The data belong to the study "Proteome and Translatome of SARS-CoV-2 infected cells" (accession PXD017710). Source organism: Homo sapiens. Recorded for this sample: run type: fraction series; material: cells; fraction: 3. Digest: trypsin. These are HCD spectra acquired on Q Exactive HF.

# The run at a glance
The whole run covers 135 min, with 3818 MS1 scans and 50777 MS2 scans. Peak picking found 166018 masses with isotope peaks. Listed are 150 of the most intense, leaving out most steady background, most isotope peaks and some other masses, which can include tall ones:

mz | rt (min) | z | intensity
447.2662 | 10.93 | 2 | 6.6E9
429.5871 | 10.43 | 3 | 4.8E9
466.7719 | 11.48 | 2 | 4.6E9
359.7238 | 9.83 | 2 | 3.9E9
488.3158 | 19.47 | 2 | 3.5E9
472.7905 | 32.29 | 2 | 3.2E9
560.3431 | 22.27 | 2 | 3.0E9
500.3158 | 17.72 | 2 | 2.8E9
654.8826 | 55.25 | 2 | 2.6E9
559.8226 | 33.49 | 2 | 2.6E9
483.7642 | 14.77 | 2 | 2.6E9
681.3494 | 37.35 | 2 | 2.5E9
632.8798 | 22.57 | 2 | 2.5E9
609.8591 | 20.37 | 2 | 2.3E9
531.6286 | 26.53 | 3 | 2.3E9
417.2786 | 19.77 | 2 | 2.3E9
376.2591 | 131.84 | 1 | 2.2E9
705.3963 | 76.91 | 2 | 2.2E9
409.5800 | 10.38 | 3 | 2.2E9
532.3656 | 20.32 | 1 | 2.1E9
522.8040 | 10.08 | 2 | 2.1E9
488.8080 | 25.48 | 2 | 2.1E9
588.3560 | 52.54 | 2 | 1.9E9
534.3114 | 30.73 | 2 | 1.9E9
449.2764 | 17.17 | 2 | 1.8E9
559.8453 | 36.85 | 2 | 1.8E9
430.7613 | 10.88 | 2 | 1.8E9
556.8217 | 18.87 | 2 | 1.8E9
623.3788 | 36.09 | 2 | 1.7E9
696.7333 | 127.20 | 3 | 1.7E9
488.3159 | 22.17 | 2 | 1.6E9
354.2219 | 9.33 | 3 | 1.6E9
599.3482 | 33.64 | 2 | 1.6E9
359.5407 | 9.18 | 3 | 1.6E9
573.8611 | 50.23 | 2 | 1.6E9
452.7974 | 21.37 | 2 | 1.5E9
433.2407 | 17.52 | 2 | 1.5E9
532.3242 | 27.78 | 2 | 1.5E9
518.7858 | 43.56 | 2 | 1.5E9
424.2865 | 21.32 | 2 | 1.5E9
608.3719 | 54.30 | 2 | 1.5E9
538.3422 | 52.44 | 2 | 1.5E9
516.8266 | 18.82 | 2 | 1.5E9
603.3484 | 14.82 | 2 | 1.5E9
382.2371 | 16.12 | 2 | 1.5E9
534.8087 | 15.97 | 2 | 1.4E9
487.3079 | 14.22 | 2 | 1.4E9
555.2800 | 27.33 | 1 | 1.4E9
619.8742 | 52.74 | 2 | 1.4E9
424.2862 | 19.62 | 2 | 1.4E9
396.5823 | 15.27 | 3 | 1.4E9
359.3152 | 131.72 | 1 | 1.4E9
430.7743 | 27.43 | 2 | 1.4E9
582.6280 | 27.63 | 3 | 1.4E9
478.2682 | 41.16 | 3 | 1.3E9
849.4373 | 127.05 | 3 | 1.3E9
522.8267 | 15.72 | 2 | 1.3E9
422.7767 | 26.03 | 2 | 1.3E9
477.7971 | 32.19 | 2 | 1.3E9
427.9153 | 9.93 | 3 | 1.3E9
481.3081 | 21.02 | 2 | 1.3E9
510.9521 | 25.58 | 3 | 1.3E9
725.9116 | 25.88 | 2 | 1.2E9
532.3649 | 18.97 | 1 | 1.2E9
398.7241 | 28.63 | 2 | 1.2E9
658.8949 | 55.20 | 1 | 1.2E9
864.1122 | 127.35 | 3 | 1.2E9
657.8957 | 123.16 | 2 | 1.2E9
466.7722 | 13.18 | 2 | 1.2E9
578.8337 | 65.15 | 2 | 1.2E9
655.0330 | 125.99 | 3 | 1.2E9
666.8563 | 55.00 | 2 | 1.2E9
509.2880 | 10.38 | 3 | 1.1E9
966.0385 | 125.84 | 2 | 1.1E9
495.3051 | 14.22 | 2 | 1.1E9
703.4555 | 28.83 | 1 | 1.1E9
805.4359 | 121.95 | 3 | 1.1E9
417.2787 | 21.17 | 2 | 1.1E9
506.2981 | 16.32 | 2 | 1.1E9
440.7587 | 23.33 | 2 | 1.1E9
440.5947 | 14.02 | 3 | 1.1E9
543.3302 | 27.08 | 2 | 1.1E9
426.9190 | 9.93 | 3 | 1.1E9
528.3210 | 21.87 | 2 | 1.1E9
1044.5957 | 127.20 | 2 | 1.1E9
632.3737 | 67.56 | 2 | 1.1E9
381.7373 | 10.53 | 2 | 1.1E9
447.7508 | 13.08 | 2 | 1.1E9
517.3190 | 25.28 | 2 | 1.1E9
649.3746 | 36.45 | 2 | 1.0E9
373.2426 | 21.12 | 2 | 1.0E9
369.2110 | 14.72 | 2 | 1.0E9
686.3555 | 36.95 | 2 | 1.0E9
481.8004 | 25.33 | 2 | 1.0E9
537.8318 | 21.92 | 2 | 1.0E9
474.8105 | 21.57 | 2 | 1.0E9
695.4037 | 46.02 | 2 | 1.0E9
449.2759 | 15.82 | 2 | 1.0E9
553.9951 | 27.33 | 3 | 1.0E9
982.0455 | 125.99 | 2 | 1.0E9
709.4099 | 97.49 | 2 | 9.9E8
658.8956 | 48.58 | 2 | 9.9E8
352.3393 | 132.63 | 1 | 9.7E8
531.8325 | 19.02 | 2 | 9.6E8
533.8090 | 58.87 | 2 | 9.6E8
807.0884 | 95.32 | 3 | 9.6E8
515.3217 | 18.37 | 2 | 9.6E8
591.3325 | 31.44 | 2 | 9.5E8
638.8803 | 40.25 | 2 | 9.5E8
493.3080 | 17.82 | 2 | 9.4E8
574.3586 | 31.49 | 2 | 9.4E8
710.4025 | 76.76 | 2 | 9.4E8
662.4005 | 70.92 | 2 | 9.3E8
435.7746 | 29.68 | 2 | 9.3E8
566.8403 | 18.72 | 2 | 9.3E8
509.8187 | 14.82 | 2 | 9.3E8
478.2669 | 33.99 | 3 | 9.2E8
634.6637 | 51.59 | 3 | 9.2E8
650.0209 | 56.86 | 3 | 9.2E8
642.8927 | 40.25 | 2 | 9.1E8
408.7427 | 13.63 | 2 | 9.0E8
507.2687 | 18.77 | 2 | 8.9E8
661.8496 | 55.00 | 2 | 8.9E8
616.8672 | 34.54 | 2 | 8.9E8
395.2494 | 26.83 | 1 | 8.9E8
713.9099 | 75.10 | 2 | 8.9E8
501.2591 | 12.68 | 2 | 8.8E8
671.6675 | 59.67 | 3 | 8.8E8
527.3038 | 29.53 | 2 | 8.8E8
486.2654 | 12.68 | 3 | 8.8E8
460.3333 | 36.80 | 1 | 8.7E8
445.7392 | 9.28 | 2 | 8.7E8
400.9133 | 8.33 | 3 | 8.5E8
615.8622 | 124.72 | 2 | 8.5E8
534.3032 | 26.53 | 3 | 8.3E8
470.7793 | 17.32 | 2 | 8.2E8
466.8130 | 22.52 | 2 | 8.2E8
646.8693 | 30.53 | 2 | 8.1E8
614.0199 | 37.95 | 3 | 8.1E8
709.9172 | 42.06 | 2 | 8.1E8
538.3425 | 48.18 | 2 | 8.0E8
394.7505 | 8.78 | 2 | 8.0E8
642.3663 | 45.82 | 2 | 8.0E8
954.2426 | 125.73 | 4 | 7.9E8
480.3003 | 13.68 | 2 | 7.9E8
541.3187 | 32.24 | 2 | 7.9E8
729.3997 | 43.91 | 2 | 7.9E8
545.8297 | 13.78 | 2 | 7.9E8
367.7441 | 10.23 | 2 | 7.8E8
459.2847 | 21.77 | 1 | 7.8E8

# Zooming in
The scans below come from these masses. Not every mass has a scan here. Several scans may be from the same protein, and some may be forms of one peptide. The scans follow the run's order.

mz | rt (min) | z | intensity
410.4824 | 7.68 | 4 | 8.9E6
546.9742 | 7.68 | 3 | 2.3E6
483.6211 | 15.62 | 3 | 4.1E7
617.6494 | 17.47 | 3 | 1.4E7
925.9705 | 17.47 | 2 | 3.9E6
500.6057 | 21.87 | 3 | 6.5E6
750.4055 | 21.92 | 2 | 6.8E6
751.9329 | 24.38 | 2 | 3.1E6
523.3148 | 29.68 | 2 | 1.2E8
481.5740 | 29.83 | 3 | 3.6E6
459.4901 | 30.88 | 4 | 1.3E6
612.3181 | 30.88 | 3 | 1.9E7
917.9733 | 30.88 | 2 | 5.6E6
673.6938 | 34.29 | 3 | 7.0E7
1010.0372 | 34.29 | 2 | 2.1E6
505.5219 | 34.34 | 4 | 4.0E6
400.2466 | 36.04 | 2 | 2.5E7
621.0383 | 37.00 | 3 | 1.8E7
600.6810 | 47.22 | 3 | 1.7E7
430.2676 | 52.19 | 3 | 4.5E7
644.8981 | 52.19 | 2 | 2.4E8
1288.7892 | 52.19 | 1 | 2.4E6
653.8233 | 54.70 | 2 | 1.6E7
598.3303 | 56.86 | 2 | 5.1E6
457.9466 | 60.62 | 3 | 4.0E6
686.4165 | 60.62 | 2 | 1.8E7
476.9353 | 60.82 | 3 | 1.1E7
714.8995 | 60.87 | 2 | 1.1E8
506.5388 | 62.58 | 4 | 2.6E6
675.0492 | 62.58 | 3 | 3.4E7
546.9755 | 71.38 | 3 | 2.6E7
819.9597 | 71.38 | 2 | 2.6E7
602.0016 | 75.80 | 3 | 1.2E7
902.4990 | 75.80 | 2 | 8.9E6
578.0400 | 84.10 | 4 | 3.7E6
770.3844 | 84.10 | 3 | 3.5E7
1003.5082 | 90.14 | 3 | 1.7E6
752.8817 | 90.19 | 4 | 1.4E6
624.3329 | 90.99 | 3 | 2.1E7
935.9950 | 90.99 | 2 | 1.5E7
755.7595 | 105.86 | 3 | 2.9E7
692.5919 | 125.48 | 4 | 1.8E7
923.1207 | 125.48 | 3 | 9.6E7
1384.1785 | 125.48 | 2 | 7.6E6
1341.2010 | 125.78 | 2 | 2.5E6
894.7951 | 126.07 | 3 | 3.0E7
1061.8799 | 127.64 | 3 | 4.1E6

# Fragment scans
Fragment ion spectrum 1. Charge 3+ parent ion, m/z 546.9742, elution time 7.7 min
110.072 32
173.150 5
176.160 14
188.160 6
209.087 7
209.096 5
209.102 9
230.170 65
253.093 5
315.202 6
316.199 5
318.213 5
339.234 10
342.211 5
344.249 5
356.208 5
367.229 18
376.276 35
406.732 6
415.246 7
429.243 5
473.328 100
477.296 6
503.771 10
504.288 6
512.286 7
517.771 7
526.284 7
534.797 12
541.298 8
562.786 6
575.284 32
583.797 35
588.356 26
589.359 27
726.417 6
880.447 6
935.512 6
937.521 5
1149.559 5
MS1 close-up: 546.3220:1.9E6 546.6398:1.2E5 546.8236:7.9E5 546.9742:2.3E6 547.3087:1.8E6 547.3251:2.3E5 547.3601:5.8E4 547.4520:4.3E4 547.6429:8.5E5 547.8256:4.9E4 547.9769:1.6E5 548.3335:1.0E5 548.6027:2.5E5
Peak identities: 376.276 y1, 473.328 y2, 588.356 y3, 429.243 b5^2+, 526.284 b7^2+, 583.797 b8^2+, 356.208 b4-17^2+, 517.771 b7-17^2+, 1149.559 b8-17, 575.284 b8-17^2+, 541.298 parent-17^3+, 253.093 internal-HD, 110.072 imm(H), 230.170 tag ion
Candidate: (tmt)-RRGEEGHDPK(tmt)
Confidence: high

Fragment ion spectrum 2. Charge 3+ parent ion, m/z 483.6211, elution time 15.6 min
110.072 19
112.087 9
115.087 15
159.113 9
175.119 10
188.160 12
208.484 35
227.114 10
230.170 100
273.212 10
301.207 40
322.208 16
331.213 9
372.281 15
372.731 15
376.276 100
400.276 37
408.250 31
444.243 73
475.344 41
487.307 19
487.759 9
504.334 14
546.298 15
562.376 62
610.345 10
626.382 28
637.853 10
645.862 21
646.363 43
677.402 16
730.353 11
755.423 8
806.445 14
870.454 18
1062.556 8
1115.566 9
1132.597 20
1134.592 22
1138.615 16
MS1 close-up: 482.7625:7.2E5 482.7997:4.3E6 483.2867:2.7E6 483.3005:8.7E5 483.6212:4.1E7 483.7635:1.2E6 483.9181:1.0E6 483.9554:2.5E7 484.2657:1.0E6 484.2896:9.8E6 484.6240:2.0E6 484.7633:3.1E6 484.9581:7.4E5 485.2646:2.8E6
Peak identities: 376.276 y1, 475.344 y2, 562.376 y3, 677.402 y4, 806.445 y5, 301.207 b1, 400.276 b2, 487.307 b3, 322.208 b4^2+, 444.243 b6^2+, 487.759 b7^2+, 626.382 b4-17, 755.423 b5-17, 870.454 b6-17, 273.212 a1, 372.281 a2, 112.087 imm(R-17), 230.170 tag ion
Candidate: (tmt)-AVSREDSVK(tmt)
Confidence: very high

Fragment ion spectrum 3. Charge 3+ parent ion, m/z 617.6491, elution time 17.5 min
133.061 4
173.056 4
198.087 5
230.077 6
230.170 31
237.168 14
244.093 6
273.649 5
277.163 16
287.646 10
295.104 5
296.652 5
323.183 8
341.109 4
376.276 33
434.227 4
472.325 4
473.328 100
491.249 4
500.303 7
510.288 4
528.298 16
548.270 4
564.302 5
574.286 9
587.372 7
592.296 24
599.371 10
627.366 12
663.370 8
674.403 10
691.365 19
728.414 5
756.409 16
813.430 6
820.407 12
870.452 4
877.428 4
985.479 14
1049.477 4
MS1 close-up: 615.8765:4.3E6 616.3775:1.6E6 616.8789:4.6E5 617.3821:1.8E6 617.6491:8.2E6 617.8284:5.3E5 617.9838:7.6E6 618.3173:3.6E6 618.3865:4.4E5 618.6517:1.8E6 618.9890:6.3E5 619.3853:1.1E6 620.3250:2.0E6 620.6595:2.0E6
Peak identities: 376.276 y1, 473.328 y2, 237.168 y2^2+, 587.372 y3, 674.403 y4, 434.227 b2, 491.249 b3, 592.296 b4, 691.365 b5, 820.407 b6, 877.428 b7, 1049.477 b9, 528.298 b4-64, 574.286 b4-18, 627.366 b5-64, 756.409 b6-64, 813.430 b7-64, 870.452 b8-64, 985.479 b9-64, 564.302 a4, 663.370 a5, 173.056 internal-GD, 230.077 internal-GGD, 244.093 internal-DQ, 230.170 tag ion
Candidate: (tmt)-GM(ox)GTVEGGDQSNPK(tmt)
Confidence: very high

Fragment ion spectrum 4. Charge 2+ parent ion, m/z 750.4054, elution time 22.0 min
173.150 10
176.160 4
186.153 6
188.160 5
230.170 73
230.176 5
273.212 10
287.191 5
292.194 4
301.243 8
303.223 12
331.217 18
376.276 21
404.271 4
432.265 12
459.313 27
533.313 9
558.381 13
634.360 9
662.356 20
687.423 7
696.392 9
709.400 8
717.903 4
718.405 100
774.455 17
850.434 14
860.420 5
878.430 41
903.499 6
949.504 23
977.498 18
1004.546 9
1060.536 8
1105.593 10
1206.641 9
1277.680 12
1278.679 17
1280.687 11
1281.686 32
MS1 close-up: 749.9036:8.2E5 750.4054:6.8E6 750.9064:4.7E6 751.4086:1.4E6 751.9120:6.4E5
Peak identities: 376.276 y1, 331.217 b1, 432.265 b2, 533.313 b3, 662.356 b4, 878.430 b6, 977.498 b7, 459.313 y2-64, 558.381 y3-64, 687.423 y4-64, 774.455 y5-64, 903.499 y6-64, 1004.546 y7-64, 1105.593 y8-64, 860.420 b6-18, 1060.536 b8-64, 303.223 a1, 404.271 a2, 634.360 a4, 850.434 a6, 949.504 a7, 718.405 parent-64^2+, 230.170 tag ion
Candidate: (tmt)-TTTESEVM(ox)K(tmt)
Confidence: very high

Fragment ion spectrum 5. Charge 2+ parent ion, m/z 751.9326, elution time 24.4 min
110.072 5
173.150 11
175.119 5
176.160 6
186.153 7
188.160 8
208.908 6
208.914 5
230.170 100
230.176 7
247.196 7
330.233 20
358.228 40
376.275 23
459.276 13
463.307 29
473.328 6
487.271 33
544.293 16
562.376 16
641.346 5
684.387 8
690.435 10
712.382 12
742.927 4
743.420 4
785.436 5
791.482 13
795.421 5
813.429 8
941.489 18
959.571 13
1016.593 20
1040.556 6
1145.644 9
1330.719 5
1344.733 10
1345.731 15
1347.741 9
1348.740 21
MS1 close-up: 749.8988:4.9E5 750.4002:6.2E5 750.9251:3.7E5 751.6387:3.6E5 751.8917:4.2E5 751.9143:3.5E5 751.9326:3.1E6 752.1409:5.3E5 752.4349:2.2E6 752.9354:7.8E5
Peak identities: 376.275 y1, 463.307 y2, 562.376 y3, 690.435 y4, 791.482 y5, 959.571 y7, 1016.593 y8, 1145.644 y9, 358.228 b1, 487.271 b2, 544.293 b3, 641.346 b4, 712.382 b5, 813.429 b6, 941.489 b7, 1040.556 b8, 795.421 b6-18, 330.233 a1, 459.276 a2, 684.387 a5, 785.436 a6, 742.927 parent-18^2+, 743.420 parent-17^2+, 230.170 tag ion
Candidate: (tmt)-QEGPATQVSK(tmt)
Confidence: very high

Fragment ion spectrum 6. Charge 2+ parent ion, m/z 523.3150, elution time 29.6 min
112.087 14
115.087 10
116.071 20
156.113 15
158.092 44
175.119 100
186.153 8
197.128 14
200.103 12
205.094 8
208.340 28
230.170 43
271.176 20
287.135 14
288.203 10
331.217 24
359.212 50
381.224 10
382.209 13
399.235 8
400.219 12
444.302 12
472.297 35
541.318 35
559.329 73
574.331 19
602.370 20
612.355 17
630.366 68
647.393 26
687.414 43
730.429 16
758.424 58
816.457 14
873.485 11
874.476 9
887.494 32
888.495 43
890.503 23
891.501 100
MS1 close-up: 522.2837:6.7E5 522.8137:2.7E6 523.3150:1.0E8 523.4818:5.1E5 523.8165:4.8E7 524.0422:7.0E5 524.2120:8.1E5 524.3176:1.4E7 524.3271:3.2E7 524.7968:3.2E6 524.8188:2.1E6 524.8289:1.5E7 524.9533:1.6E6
Peak identities: 175.119 y1, 288.203 y2, 574.331 y5, 687.414 y6, 359.212 b1, 472.297 b2, 559.329 b3, 630.366 b4, 758.424 b5, 158.092 y1-17, 271.176 y2-17, 399.235 y3-17, 541.318 b3-18, 612.355 b4-18, 331.217 a1, 444.302 a2, 602.370 a4, 730.429 a5, 200.103 internal-AQ, 287.135 internal-SAQ, 400.219 internal-ISAQ, 112.087 imm(R-17), 230.170 tag ion
Candidate: (tmt)-EISAQIR
Confidence: high

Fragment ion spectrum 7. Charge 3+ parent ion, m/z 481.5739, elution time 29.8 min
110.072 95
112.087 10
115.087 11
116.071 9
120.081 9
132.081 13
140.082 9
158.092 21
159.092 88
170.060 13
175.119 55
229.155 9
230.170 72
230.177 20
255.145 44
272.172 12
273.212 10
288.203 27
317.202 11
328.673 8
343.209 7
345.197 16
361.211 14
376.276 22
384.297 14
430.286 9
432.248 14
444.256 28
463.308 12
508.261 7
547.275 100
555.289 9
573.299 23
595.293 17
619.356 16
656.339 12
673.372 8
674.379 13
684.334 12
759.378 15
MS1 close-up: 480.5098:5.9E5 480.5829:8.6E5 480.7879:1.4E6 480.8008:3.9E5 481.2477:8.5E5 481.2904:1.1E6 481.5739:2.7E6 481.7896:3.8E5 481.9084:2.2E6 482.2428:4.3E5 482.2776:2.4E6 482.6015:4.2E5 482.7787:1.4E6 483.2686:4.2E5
Peak identities: 175.119 y1, 272.172 y2, 343.209 y3, 444.256 y4, 573.299 y5, 759.378 y6, 361.211 b1, 432.248 b2, 547.275 b3, 684.334 b4, 158.092 y1-17, 255.145 y2-17, 555.289 y5-18, 656.339 a4, 110.072 imm(H), 112.087 imm(R-17), 159.092 imm(W), 230.170 tag ion
Candidate: (tmt)-MADHWETAPR
Confidence: very high

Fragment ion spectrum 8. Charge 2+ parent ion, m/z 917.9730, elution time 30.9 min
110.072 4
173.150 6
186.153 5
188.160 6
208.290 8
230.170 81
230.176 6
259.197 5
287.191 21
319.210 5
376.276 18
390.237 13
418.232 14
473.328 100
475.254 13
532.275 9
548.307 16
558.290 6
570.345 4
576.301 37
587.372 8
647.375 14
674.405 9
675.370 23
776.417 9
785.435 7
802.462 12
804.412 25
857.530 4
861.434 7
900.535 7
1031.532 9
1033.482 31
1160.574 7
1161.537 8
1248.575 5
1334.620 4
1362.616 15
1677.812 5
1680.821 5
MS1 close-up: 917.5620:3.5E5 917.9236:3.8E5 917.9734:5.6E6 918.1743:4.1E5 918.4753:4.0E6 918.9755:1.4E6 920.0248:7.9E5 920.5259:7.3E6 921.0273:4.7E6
Relative to scan 3, this peptide measures about 15.99 Da lighter. Shared peaks include that scan's y1, y2, y3 and y4. Moved by the same mass: scan 3's b2 to 418.232, b3 to 475.254, b4 to 576.301, b5 to 675.370, b6 to 804.412.
Peak identities: 376.276 y1, 473.328 y2, 587.372 y3, 674.405 y4, 802.462 y5, 1031.532 y8, 1160.574 y9, 287.191 b1, 418.232 b2, 475.254 b3, 576.301 b4, 675.370 b5, 804.412 b6, 861.434 b7, 1033.482 b9, 1161.537 b10, 1248.575 b11, 1362.616 b12, 570.345 y3-17, 785.435 y5-17, 558.290 b4-18, 259.197 a1, 390.237 a2, 548.307 a4, 647.375 a5, 776.417 a6, 1334.620 a12, 230.170 tag ion
Candidate: (tmt)-GMGTVEGGDQSNPK(tmt)
Confidence: very high

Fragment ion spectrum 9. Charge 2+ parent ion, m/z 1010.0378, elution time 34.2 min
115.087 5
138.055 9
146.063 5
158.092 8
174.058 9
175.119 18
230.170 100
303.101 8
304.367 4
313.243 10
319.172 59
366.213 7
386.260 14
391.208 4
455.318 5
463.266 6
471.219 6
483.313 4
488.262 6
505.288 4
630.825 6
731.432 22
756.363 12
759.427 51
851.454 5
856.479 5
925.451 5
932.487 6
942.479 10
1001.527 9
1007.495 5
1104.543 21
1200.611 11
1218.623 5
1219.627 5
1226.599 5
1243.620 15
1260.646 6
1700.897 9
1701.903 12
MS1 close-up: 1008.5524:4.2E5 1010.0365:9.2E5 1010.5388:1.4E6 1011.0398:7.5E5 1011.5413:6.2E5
Peak identities: 175.119 y1, 319.172 y3, 756.363 y7, 1260.646 y12, 630.825 y12^2+, 174.058 b1, 303.101 b2, 759.427 b4, 856.479 b5, 1700.897 b13, 158.092 y1-17, 1243.620 y12-17, 146.063 a1, 731.432 a4, 1001.527 parent-17^2+, 455.318 internal-K(tmt)P, 505.288 internal-PPPGR, 230.170 tag ion, 1701.903 b13 M+1
Candidate: (ac)-MEVK(tmt)PPPGRPQPDSGR
Confidence: high

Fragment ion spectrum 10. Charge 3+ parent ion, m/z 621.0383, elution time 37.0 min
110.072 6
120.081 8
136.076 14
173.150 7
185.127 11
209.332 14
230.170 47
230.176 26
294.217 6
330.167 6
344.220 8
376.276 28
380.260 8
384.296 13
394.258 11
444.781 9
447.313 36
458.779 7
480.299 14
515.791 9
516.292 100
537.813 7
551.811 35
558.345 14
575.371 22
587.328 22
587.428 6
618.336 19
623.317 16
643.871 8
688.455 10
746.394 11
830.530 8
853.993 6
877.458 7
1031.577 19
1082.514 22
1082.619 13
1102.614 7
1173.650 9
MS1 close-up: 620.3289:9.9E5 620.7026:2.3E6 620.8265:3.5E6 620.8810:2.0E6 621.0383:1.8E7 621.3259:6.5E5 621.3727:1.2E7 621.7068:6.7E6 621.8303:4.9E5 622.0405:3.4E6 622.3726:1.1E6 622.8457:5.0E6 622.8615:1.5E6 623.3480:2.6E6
Peak identities: 376.276 y1, 447.313 y2, 575.371 y3, 688.455 y4, 830.530 y6, 587.428 b1, 294.217 b1^2+, 394.258 b3^2+, 458.779 b4^2+, 1031.577 b5, 516.292 b5^2+, 1102.614 b6, 551.811 b6^2+, 1173.650 b7, 587.328 b7^2+, 643.871 b8^2+, 558.345 y3-17, 185.127 internal-AL, 230.170 tag ion
Candidate: (tmt)-K(tmt)AEEDAALQAK(tmt)
Confidence: very high

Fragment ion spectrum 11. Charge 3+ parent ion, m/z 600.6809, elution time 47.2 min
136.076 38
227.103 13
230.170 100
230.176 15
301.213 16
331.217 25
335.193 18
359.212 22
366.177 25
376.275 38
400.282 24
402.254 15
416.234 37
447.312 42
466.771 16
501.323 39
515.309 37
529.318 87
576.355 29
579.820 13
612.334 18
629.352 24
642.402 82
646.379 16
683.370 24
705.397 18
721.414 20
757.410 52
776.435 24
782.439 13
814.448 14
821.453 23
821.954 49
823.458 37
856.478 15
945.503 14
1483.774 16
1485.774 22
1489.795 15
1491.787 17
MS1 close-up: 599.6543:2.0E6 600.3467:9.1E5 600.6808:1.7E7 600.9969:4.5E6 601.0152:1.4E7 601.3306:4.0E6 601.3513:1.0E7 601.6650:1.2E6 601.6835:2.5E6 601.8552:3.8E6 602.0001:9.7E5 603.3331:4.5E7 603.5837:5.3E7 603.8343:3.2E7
Peak identities: 376.275 y1, 447.312 y2, 576.355 y3, 705.397 y4, 776.435 y5, 466.771 y6^2+, 579.820 y8^2+, 721.414 y11^2+, 359.212 b1, 416.234 b2, 529.318 b3, 642.402 b4, 331.217 a1, 501.323 a3, 227.103 internal-PE, 230.170 tag ion
Candidate: (tmt)-EGILPERAEEAK(tmt)
Confidence: very high

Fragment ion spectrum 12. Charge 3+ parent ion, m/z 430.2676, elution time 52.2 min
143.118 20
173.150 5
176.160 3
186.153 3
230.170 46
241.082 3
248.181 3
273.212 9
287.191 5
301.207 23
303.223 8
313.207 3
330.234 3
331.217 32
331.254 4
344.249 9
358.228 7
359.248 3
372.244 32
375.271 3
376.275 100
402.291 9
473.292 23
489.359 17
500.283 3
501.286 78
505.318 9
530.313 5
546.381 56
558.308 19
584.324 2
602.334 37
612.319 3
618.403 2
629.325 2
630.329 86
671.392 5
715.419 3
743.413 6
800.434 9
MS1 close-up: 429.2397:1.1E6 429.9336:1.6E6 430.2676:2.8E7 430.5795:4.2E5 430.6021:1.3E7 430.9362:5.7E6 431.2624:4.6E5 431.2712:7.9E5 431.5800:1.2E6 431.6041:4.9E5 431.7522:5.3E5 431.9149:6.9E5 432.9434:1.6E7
Peak identities: 376.275 y1, 489.359 y2, 546.381 y3, 330.234 y4^2+, 301.207 b1, 372.244 b2, 501.286 b3, 630.329 b4, 743.413 b5, 800.434 b6, 359.248 y1-17, 612.319 b4-18, 273.212 a1, 344.249 a2, 473.292 a3, 602.334 a4, 715.419 a5, 230.170 tag ion
Candidate: (tmt)-AAEEIGIK(tmt)
Confidence: very high

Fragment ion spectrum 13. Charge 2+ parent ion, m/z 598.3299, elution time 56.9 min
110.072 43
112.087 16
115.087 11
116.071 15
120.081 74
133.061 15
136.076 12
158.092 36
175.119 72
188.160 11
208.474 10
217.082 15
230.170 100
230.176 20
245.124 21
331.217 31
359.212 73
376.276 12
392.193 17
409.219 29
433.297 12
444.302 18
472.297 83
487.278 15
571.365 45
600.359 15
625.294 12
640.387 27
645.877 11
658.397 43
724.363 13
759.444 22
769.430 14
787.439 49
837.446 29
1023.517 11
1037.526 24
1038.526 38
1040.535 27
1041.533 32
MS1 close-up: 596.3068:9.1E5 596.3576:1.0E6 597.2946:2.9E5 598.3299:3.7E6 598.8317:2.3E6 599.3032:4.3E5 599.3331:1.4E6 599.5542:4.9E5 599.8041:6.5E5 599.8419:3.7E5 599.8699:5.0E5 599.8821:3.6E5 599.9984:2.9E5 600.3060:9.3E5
Peak identities: 175.119 y1, 409.219 y3, 625.294 y5, 724.363 y6, 837.446 y7, 359.212 b1, 472.297 b2, 571.365 b3, 658.397 b4, 787.439 b5, 158.092 y1-17, 245.124 y2-17, 392.193 y3-17, 640.387 b4-18, 769.430 b5-18, 331.217 a1, 444.302 a2, 759.444 a5, 217.082 internal-SE, 112.087 imm(R-17), 120.081 imm(F), 230.170 tag ion
Candidate: (tmt)-ELVSEFSR
Confidence: very high

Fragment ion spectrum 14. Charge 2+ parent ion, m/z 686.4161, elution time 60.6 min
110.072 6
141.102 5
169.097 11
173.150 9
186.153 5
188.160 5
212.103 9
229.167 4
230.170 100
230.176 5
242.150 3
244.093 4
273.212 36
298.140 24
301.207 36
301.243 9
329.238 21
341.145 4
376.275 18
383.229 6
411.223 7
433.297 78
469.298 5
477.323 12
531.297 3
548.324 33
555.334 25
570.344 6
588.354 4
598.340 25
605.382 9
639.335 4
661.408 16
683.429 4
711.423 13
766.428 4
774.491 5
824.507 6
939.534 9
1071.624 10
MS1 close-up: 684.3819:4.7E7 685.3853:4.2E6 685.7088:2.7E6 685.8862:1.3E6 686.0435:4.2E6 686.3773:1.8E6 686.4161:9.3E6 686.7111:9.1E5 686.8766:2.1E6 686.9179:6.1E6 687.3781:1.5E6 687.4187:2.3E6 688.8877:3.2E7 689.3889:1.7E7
Peak identities: 376.275 y1, 433.297 y2, 548.324 y3, 661.408 y4, 774.491 y5, 1071.624 y8, 301.207 b1, 469.298 b3, 598.340 b4, 711.423 b5, 824.507 b6, 939.534 b7, 531.297 y3-17, 273.212 a1, 570.344 a4, 683.429 a5, 141.102 internal-PA-28, 169.097 internal-PA, 298.140 internal-PAE, 411.223 internal-PAEI, 639.335 internal-PAEILN(deam), 230.170 tag ion
Candidate: (tmt)-APAEILN(deam)GK(tmt)
Confidence: very high

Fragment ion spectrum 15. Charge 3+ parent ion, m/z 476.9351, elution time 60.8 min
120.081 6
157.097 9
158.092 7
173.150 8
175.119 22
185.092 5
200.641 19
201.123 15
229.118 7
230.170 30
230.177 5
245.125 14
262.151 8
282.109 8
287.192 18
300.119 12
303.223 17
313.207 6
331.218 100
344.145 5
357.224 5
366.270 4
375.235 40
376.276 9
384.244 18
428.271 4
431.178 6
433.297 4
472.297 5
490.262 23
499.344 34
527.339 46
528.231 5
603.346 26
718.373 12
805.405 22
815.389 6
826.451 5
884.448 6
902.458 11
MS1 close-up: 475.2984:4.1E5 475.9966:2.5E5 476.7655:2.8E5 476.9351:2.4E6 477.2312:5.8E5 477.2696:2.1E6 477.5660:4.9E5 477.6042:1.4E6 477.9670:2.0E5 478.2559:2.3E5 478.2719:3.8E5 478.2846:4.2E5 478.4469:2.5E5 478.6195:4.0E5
Peak identities: 175.119 y1, 262.151 y2, 375.235 y3, 490.262 y4, 603.346 y5, 718.373 y6, 805.405 y7, 902.458 y8, 331.218 b1, 428.271 b2, 527.339 b3, 826.451 b6, 158.092 y1-17, 245.125 y2-17, 357.224 y3-18, 884.448 y8-18, 303.223 a1, 499.344 a3, 157.097 internal-PS-28, 185.092 internal-PS, 201.123 internal-IS, 229.118 internal-DI, 282.109 internal-PSD-18, 300.119 internal-PSD, 344.145 internal-DID, 431.178 internal-SDID, 528.231 internal-PSDID, 230.170 tag ion
Candidate: (tmt)-TPVPSDIDISR
Confidence: very high

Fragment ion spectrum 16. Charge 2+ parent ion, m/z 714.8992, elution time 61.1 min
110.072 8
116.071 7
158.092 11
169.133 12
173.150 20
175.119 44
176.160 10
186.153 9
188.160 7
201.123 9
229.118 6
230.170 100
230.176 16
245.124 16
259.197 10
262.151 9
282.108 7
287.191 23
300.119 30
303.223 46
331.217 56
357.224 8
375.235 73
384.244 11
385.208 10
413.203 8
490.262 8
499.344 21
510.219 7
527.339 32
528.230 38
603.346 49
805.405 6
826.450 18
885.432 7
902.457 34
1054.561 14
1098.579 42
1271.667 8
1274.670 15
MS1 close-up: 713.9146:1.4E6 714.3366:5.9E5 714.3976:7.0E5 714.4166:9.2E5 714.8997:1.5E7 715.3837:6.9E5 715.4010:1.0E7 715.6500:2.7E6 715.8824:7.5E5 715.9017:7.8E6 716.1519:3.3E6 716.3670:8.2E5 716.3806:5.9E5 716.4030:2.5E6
Same neutral mass as scan 15, at another charge and at about the same time. Shared peaks include that scan's b6, y1, y2, y3, y4, y5, y7 and y8.
Peak identities: 175.119 y1, 262.151 y2, 375.235 y3, 490.262 y4, 603.346 y5, 805.405 y7, 902.457 y8, 1098.579 y10, 331.217 b1, 527.339 b3, 826.450 b6, 1054.561 b8, 158.092 y1-17, 245.124 y2-17, 357.224 y3-18, 885.432 y8-17, 303.223 a1, 499.344 a3, 201.123 internal-IS, 229.118 internal-DI, 282.108 internal-PSD-18, 300.119 internal-PSD, 413.203 internal-PSDI, 528.230 internal-PSDID, 230.170 tag ion
Candidate: (tmt)-TPVPSDIDISR
Confidence: very high

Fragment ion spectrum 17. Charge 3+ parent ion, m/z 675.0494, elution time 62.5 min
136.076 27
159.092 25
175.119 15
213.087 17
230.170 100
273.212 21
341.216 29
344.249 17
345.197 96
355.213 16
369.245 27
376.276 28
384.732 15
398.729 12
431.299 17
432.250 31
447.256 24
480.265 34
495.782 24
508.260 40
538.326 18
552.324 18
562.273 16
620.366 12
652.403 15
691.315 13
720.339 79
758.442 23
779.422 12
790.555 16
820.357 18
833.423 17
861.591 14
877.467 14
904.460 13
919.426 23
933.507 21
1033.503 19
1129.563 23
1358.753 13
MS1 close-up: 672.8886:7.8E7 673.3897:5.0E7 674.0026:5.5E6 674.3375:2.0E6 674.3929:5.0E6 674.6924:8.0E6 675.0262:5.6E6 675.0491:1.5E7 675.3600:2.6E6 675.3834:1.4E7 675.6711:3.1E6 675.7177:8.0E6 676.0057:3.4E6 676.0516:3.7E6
Peak identities: 376.276 y1, 790.555 y3, 861.591 y4, 431.299 y4^2+, 652.403 y8^2+, 758.442 y10^2+, 345.197 b1, 508.260 b2, 720.339 b4, 833.423 b5, 904.460 b6, 1033.503 b7, 480.265 a2, 213.087 internal-PD, 136.076 imm(Y), 230.170 tag ion
Candidate: (tmt)-DYPDLAEEAGK(tmt)K(tmt)
Confidence: very high
Another precursor seems to contribute: (tmt)-RPPESPPIVEEWNSR (3+), giving 175.119 y1, 562.273 y4, 691.315 y5, 820.357 y6, 919.426 y7, 1129.563 y9

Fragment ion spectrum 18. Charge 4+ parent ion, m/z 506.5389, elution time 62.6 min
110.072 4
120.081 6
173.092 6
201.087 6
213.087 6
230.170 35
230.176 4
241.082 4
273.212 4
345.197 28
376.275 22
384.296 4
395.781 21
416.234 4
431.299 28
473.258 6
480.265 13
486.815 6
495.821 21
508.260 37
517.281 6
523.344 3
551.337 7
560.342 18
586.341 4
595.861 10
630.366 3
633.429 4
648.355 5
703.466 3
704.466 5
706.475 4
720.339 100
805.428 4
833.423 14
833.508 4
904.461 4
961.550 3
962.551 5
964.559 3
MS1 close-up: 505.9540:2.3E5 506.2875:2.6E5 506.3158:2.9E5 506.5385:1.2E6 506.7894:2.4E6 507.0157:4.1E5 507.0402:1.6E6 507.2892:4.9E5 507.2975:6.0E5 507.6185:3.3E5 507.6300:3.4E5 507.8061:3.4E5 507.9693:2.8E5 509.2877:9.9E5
The same neutral mass as scan 17, at another charge and at about the same time. Recurring here: that scan's b1, b2, b4, b5, b6, y1 and y4^2+.
Peak identities: 376.275 y1, 395.781 y3^2+, 431.299 y4^2+, 495.821 y5^2+, 560.342 y6^2+, 595.861 y7^2+, 345.197 b1, 508.260 b2, 720.339 b4, 833.423 b5, 904.461 b6, 486.815 y5-18^2+, 551.337 y6-18^2+, 480.265 a2, 805.428 a5, 173.092 internal-AE-28, 201.087 internal-AE, 213.087 internal-PD, 230.170 tag ion
Candidate: (tmt)-DYPDLAEEAGK(tmt)K(tmt)
Confidence: very high

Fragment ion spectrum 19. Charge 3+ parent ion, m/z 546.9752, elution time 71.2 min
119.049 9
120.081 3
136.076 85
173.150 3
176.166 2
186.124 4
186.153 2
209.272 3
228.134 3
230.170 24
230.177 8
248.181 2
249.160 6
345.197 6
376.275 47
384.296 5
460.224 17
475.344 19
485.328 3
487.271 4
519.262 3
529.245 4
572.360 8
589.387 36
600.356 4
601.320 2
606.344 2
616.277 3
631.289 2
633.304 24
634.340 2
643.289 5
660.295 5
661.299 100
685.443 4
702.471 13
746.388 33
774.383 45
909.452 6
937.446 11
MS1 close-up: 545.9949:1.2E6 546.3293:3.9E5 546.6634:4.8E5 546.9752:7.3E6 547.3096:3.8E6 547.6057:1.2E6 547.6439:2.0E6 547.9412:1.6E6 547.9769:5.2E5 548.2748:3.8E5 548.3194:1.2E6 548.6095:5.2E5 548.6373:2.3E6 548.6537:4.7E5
Peak identities: 376.275 y1, 475.344 y2, 589.387 y3, 702.471 y4, 345.197 b1, 460.224 b2, 661.299 b4, 774.383 b5, 937.446 b6, 572.360 y3-17, 685.443 y4-17, 529.245 b3-18, 643.289 b4-18, 519.262 a3, 633.304 a4, 746.388 a5, 909.452 a6, 228.134 internal-NL, 136.076 imm(Y), 230.170 tag ion
Candidate: (tmt)-DDSNLYINVK(tmt)
Confidence: very high

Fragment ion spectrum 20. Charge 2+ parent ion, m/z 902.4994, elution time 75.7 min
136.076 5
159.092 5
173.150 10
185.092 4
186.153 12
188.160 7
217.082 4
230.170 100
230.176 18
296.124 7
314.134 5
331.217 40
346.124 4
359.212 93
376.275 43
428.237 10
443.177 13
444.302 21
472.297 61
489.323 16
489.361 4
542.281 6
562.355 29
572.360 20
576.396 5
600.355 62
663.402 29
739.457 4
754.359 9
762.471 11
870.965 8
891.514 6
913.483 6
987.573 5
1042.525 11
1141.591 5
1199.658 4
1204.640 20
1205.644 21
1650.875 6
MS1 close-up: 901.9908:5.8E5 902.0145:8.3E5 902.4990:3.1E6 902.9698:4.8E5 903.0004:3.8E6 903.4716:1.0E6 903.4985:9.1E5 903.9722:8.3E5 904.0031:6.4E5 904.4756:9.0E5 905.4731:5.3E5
Peak identities: 376.275 y1, 562.355 y2, 663.402 y3, 762.471 y4, 891.514 y5, 1204.640 y8, 359.212 b1, 472.297 b2, 600.355 b3, 913.483 b6, 1042.525 b7, 1141.591 b8, 331.217 a1, 444.302 a2, 572.360 a3, 185.092 internal-PS, 217.082 internal-SE, 296.124 internal-PSE-18, 314.134 internal-PSE, 346.124 internal-SEE, 443.177 internal-PSEE, 159.092 imm(W), 230.170 tag ion, 1205.644 y8 M+1
Candidate: (tmt)-ELQPSEEVTWK(tmt)
Confidence: very high

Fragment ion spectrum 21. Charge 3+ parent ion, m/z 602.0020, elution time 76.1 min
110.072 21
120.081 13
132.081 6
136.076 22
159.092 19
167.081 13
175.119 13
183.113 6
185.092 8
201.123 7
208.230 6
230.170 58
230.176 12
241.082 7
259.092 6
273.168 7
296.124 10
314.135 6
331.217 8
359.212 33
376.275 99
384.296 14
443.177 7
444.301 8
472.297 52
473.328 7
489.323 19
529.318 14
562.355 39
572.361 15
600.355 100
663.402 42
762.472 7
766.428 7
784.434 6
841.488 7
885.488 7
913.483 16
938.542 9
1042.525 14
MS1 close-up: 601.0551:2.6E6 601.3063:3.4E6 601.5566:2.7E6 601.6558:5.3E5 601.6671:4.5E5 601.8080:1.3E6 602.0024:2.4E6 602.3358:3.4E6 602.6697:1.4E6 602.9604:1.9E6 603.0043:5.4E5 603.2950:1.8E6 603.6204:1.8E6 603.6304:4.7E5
The same neutral mass as scan 20, in a different charge state and at about the same time. Recurring here: scan 20's b2, b3, b6, b7, y1, y2, y3 and y4.
Peak identities: 376.275 y1, 562.355 y2, 663.402 y3, 762.472 y4, 359.212 b1, 472.297 b2, 600.355 b3, 784.434 b5, 913.483 b6, 1042.525 b7, 273.168 y2-17^2+, 766.428 b5-18, 331.217 a1, 444.301 a2, 572.361 a3, 885.488 a6, 167.081 internal-PS-18, 183.113 internal-VT-18, 185.092 internal-PS, 201.123 internal-VT, 241.082 internal-EE-18, 259.092 internal-EE, 296.124 internal-PSE-18, 314.135 internal-PSE, 443.177 internal-PSEE, 159.092 imm(W), 230.170 tag ion
Candidate: (tmt)-ELQPSEEVTWK(tmt)
Confidence: very high

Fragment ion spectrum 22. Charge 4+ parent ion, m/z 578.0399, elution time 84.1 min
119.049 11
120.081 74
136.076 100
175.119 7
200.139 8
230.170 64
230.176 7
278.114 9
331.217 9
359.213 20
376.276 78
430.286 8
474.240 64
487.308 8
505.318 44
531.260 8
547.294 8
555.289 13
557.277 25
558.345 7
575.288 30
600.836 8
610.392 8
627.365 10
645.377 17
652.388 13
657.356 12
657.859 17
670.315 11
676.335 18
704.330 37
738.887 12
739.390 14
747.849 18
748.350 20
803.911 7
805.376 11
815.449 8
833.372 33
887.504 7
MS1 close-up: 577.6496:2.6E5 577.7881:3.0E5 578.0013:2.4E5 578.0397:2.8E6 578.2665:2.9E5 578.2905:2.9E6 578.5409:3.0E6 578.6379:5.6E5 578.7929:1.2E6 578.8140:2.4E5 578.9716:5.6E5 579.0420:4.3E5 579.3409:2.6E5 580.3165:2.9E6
Peak identities: 376.276 y1, 505.318 y2, 652.388 y3, 815.449 y4, 657.356 y8^2+, 738.887 y9^2+, 359.213 b1, 474.240 b2, 575.288 b3, 704.330 b4, 833.372 b5, 747.849 b10^2+, 487.308 y2-18, 557.277 b3-18, 331.217 a1, 547.294 a3, 676.335 a4, 805.376 a5, 278.114 internal-YN, 120.081 imm(F), 136.076 imm(Y), 230.170 tag ion, 657.859 y8^2+ M+1, 739.390 y9^2+ M+1, 748.350 b10^2+ M+1
Candidate: (tmt)-EDTEEYNLRDYFEK(tmt)
Confidence: very high

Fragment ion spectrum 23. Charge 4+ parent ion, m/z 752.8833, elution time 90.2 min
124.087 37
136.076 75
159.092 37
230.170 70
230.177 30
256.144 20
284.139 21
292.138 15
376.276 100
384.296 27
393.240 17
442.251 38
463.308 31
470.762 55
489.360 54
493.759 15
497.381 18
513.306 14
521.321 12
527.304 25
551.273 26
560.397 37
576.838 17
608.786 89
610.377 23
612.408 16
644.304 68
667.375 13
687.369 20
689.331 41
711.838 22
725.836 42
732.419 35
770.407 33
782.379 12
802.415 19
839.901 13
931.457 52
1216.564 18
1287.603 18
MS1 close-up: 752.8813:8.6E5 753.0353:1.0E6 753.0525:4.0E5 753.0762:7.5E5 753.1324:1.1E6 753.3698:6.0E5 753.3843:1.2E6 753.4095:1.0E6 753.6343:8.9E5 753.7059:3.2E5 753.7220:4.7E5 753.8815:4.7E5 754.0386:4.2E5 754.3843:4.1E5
Peak identities: 376.276 y1, 489.360 y2, 560.397 y3, 493.759 b6^2+, 551.273 b7^2+, 1216.564 b8, 608.786 b8^2+, 1287.603 b9, 644.304 b9^2+, 725.836 b10^2+, 782.379 b11^2+, 256.144 internal-PW-28, 284.139 internal-PW, 136.076 imm(Y), 159.092 imm(W), 230.170 tag ion
Candidate: (tmt)-RLEENDDDAYLNSPWADNTALK(tmt)
Confidence: high

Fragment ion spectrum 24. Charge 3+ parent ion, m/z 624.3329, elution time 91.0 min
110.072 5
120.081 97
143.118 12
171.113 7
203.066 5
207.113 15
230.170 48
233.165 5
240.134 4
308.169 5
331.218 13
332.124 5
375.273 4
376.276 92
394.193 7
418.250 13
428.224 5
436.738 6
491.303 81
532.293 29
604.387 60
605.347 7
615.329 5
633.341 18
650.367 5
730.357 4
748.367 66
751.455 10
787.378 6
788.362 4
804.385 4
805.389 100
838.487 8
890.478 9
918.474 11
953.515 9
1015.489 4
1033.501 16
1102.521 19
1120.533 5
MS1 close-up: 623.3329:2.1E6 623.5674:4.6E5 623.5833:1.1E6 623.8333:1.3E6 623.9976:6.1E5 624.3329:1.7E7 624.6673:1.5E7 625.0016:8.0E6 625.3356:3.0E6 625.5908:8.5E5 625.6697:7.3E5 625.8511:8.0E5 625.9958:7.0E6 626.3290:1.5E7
Peak identities: 376.276 y1, 491.303 y2, 604.387 y3, 751.455 y4, 838.487 y5, 953.515 y6, 331.218 b1, 418.250 b2, 532.293 b3, 633.341 b4, 748.367 b5, 805.389 b6, 918.474 b7, 1033.501 b8, 1120.533 b9, 615.329 b4-18, 730.357 b5-18, 787.378 b6-18, 788.362 b6-17, 1015.489 b8-18, 1102.521 b9-18, 605.347 a4, 890.478 a7, 143.118 internal-GI-28, 171.113 internal-GI, 203.066 internal-DS, 120.081 imm(F), 230.170 tag ion
Candidate: (tmt)-TSNTDGIDSFLDK(tmt)
Confidence: very high

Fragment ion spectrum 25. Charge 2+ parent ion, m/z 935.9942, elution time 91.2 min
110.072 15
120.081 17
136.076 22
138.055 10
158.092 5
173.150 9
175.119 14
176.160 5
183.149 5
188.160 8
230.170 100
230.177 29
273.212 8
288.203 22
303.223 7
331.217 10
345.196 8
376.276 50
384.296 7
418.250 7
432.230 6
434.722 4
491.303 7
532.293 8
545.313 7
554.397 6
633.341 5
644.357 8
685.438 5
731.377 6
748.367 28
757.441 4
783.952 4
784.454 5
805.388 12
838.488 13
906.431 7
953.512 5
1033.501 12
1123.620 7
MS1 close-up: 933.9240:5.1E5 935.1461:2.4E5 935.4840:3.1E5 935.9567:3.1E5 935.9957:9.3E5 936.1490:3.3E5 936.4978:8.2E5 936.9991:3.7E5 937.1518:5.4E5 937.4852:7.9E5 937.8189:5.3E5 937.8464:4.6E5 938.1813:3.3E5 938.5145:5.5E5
The same neutral mass as scan 24, at another charge and at about the same time. The peaks in common include scan 24's b4, b5, b6, b8, y1, y2, y5 and y6.
Peak identities: 376.276 y1, 491.303 y2, 838.488 y5, 953.512 y6, 1123.620 y8, 331.217 b1, 418.250 b2, 532.293 b3, 633.341 b4, 748.367 b5, 805.388 b6, 1033.501 b8, 303.223 a1, 120.081 imm(F), 230.170 tag ion
Candidate: (tmt)-TSNTDGIDSFLDK(tmt)
Confidence: very high

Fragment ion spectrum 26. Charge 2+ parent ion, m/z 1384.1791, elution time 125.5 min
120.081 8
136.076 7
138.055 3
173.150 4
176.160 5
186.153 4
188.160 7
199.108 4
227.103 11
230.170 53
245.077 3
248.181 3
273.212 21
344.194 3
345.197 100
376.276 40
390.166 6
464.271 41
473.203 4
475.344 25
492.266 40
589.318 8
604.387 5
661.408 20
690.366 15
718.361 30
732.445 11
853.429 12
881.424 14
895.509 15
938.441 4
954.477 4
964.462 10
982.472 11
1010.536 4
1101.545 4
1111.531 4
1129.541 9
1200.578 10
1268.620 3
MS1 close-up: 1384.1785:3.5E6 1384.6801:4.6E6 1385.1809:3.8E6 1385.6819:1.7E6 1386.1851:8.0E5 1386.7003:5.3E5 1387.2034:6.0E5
Peak identities: 376.276 y1, 475.344 y2, 604.387 y3, 661.408 y4, 732.445 y5, 895.509 y6, 1010.536 y7, 1268.620 y9, 345.197 b1, 492.266 b2, 589.318 b3, 718.361 b4, 881.424 b5, 982.472 b6, 1129.541 b7, 1200.578 b8, 964.462 b6-18, 1111.531 b7-18, 464.271 a2, 690.366 a4, 853.429 a5, 954.477 a6, 1101.545 a7, 199.108 internal-PE-28, 227.103 internal-PE, 245.077 internal-DE, 390.166 internal-PEY, 120.081 imm(F), 136.076 imm(Y), 230.170 tag ion
Candidate: (tmt)-DFPEYTFAIADEEDYAGEVK(tmt)
Confidence: very high

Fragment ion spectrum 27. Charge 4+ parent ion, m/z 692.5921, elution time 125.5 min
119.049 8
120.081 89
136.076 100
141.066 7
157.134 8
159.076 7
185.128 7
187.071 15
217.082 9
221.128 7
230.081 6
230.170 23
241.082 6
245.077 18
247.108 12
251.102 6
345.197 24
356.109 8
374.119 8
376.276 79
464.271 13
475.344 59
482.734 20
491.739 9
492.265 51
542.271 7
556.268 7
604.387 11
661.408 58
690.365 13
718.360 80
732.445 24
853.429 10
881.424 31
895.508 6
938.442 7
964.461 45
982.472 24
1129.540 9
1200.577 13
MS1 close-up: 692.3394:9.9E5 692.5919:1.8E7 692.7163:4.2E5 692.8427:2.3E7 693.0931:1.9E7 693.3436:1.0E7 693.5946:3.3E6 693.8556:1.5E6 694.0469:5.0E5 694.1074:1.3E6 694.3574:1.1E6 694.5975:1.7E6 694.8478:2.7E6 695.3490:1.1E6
The same neutral mass as scan 26, at another charge and at about the same time. Recurring here: that scan's b7, b8, y1, y2, y3, y4, y5 and y6.
Peak identities: 376.276 y1, 475.344 y2, 604.387 y3, 661.408 y4, 732.445 y5, 895.508 y6, 345.197 b1, 492.265 b2, 718.360 b4, 881.424 b5, 982.472 b6, 1129.540 b7, 1200.577 b8, 964.461 b6-18, 464.271 a2, 690.365 a4, 853.429 a5, 157.134 internal-AI-28, 159.076 internal-AD-28, 185.128 internal-AI, 187.071 internal-AD, 217.082 internal-DE-28, 245.077 internal-DE, 356.109 internal-DEE-18, 374.119 internal-DEE, 120.081 imm(F), 136.076 imm(Y), 230.170 tag ion
Candidate: (tmt)-DFPEYTFAIADEEDYAGEVK(tmt)
Confidence: very high

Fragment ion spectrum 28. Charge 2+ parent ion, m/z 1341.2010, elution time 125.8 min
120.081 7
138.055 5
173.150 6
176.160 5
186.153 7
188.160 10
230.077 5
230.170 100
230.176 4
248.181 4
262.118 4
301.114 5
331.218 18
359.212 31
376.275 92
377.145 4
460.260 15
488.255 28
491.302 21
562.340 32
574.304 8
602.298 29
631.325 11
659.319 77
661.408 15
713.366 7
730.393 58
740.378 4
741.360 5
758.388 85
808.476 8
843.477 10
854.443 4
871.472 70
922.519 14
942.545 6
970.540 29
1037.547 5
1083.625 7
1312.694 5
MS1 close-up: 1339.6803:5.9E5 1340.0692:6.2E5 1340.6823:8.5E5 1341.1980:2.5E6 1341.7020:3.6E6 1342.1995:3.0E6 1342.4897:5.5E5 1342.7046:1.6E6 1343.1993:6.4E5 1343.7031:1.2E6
Peak identities: 376.275 y1, 491.302 y2, 562.340 y3, 661.408 y4, 808.476 y5, 922.519 y6, 1037.547 y7, 359.212 b1, 488.255 b2, 602.298 b3, 659.319 b4, 758.388 b5, 871.472 b6, 970.540 b7, 1083.625 b8, 1312.694 b10, 740.378 b5-18, 741.360 b5-17, 854.443 b6-17, 331.218 a1, 460.260 a2, 574.304 a3, 631.325 a4, 730.393 a5, 843.477 a6, 942.545 a7, 230.077 internal-ND, 262.118 internal-NF, 301.114 internal-ENG, 377.145 internal-NFD, 120.081 imm(F), 230.170 tag ion
Candidate: (tmt)-EENGVLVLNDANFDNFVADK(tmt)
Confidence: very high

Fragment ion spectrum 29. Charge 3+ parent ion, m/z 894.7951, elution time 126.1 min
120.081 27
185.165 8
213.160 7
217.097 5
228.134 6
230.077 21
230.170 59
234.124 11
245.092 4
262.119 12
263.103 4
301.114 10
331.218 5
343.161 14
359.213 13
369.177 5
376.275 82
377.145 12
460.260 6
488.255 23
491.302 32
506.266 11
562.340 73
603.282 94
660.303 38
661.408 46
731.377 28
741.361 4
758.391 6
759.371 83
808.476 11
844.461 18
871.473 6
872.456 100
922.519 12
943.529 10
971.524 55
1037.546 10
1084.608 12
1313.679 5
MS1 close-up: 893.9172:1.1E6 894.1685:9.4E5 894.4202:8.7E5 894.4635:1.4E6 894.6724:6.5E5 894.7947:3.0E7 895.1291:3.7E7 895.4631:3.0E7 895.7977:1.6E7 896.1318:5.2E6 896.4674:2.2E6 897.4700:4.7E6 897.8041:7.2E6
Against scan 28, the neutral mass is about 0.98 Da heavier. The peaks in common include scan 28's b2, y1, y2, y3, y4, y5, y6 and y7. Moved by the same mass: scan 28's b3 to 603.282, b4 to 660.303, b5 to 759.371, b6 to 872.456, b7 to 971.524.
Peak identities: 376.275 y1, 491.302 y2, 562.340 y3, 661.408 y4, 808.476 y5, 922.519 y6, 1037.546 y7, 359.213 b1, 488.255 b2, 603.282 b3, 660.303 b4, 759.371 b5, 872.456 b6, 971.524 b7, 1084.608 b8, 1313.679 b10, 741.361 b5-18, 331.218 a1, 460.260 a2, 731.377 a5, 844.461 a6, 943.529 a7, 185.165 internal-VL-28, 213.160 internal-VL, 228.134 internal-LN, 230.077 internal-ND, 234.124 internal-NF-28, 262.119 internal-NF, 263.103 internal-FD, 301.114 internal-NDA, 343.161 internal-LND, 377.145 internal-NFD, 120.081 imm(F), 230.170 tag ion
Candidate: (tmt)-EEN(deam)GVLVLNDANFDNFVADK(tmt)
Confidence: very high

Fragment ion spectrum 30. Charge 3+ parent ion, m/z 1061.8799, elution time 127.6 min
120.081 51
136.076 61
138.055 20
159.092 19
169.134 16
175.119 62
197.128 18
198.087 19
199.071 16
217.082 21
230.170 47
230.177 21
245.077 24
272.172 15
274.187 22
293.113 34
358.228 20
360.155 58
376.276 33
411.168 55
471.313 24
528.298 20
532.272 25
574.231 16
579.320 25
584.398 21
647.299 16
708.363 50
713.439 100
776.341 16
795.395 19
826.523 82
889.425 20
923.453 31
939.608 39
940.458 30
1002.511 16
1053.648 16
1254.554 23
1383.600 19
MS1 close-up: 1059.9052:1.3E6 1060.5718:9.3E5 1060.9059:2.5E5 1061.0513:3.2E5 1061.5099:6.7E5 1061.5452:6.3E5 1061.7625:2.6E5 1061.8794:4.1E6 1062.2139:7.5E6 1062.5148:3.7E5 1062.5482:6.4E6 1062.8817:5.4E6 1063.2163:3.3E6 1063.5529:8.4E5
Peak identities: 175.119 y1, 274.187 y2, 532.272 y4, 647.299 y5, 776.341 y6, 889.425 y7, 1002.511 y8, 358.228 b1, 471.313 b2, 584.398 b3, 713.439 b4, 826.523 b5, 939.608 b6, 1053.648 b7, 217.082 internal-ED-28, 245.077 internal-ED, 293.113 internal-EY, 120.081 imm(F), 136.076 imm(Y), 230.170 tag ion
Candidate: (tmt)-QILEILNSTGVEYETFDILEDEEVR
Confidence: very high

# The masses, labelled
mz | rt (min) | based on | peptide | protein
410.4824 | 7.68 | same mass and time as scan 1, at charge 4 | (tmt)-RRGEEGHDPK(tmt) | HNRNPA3
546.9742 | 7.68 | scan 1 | (tmt)-RRGEEGHDPK(tmt) | HNRNPA3
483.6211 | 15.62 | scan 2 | (tmt)-AVSREDSVK(tmt) | HNRNPA3
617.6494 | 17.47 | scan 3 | (tmt)-GM(ox)GTVEGGDQSNPK(tmt) | TCOF1
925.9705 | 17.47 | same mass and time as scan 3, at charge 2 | (tmt)-GM(ox)GTVEGGDQSNPK(tmt) | TCOF1
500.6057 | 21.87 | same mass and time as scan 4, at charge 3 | (tmt)-TTTESEVM(ox)K(tmt) | MTHFD1
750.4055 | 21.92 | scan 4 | (tmt)-TTTESEVM(ox)K(tmt) | MTHFD1
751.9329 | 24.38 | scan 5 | (tmt)-QEGPATQVSK(tmt) | TCOF1
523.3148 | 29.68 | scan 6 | (tmt)-EISAQIR | MTHFD1 (or a close relative)
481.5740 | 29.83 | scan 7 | (tmt)-MADHWETAPR | YLPM1
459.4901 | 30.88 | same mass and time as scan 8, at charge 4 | (tmt)-GMGTVEGGDQSNPK(tmt) | TCOF1
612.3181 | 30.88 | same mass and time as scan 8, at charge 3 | (tmt)-GMGTVEGGDQSNPK(tmt) | TCOF1
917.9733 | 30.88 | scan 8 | (tmt)-GMGTVEGGDQSNPK(tmt) | TCOF1
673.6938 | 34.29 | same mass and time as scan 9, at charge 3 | (ac)-MEVK(tmt)PPPGRPQPDSGR | HNRNPA3
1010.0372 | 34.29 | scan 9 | (ac)-MEVK(tmt)PPPGRPQPDSGR | HNRNPA3
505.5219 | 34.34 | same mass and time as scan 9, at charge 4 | (ac)-MEVK(tmt)PPPGRPQPDSGR | HNRNPA3
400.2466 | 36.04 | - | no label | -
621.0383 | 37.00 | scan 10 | (tmt)-K(tmt)AEEDAALQAK(tmt) | TCOF1
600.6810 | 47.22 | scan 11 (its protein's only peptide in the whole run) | (tmt)-EGILPERAEEAK(tmt) | ENSA (rests on one peptide)
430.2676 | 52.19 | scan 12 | (tmt)-AAEEIGIK(tmt) | MTHFD1
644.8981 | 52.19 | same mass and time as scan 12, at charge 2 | (tmt)-AAEEIGIK(tmt) | MTHFD1
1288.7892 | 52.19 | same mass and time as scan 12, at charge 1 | (tmt)-AAEEIGIK(tmt) | MTHFD1
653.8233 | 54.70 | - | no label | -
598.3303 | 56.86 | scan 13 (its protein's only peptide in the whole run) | (tmt)-ELVSEFSR | ERBB2 (rests on one peptide)
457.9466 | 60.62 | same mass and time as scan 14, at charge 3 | (tmt)-APAEILN(deam)GK(tmt) | MTHFD1
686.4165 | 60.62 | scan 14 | (tmt)-APAEILN(deam)GK(tmt) | MTHFD1
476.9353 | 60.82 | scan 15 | (tmt)-TPVPSDIDISR | MTHFD1
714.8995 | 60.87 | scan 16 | (tmt)-TPVPSDIDISR | MTHFD1
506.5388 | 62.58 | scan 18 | (tmt)-DYPDLAEEAGK(tmt)K(tmt) | SCP2
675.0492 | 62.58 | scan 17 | (tmt)-DYPDLAEEAGK(tmt)K(tmt) | SCP2
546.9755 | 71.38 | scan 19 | (tmt)-DDSNLYINVK(tmt) | MTHFD1
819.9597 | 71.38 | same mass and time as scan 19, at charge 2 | (tmt)-DDSNLYINVK(tmt) | MTHFD1
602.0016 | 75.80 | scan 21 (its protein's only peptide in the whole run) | (tmt)-ELQPSEEVTWK(tmt) | NDUFB1 (rests on one peptide)
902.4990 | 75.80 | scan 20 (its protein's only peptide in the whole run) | (tmt)-ELQPSEEVTWK(tmt) | NDUFB1 (rests on one peptide)
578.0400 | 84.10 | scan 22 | (tmt)-EDTEEYNLRDYFEK(tmt) | HNRNPA3
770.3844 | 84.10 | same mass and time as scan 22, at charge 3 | (tmt)-EDTEEYNLRDYFEK(tmt) | HNRNPA3
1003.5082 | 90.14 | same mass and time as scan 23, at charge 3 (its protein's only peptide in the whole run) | (tmt)-RLEENDDDAYLNSPWADNTALK(tmt) | CFAP298 (rests on one peptide)
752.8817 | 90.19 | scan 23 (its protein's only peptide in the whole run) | (tmt)-RLEENDDDAYLNSPWADNTALK(tmt) | CFAP298 (rests on one peptide)
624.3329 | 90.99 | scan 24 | (tmt)-TSNTDGIDSFLDK(tmt) | SLC27A2
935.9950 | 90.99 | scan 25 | (tmt)-TSNTDGIDSFLDK(tmt) | SLC27A2
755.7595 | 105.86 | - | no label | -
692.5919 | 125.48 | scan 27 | (tmt)-DFPEYTFAIADEEDYAGEVK(tmt) | PDIA4
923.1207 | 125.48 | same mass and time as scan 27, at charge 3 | (tmt)-DFPEYTFAIADEEDYAGEVK(tmt) | PDIA4
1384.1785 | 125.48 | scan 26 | (tmt)-DFPEYTFAIADEEDYAGEVK(tmt) | PDIA4
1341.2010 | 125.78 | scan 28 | (tmt)-EENGVLVLNDANFDNFVADK(tmt) | PDIA4
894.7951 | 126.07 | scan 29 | (tmt)-EEN(deam)GVLVLNDANFDNFVADK(tmt) | PDIA4
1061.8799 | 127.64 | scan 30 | (tmt)-QILEILNSTGVEYETFDILEDEEVR | GLRX3

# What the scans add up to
- Scans 1, 2, 9 and 22: 4 peptides of Heterogeneous nuclear ribonucleoprotein A3 (HNRNPA3, P51991). These scans cover residues 1-16, 20-29, 110-118 and 135-148 of its 378 residues.
- Scans 3, 5, 8 and 10: 3 peptides of Treacle protein (TCOF1, Q13428). These scans cover residues 64-74, 1055-1064 and 1424-1437 of its 1488 residues.
- Scans 4, 6, 12, 14, 15, 16 and 19: 6 peptides of C-1-tetrahydrofolate synthase, cytoplasmic (MTHFD1, P11586). These scans cover residues 2-17, 47-56, 59-66, 75-83 and 314-324 of its 935 residues. 1 of the peptides could also come from a close relative.
- Scans 26, 27, 28 and 29: 2 peptides of Protein disulfide-isomerase A4 (PDIA4, P13667). These scans cover residues 60-79 and 444-463 of its 645 residues.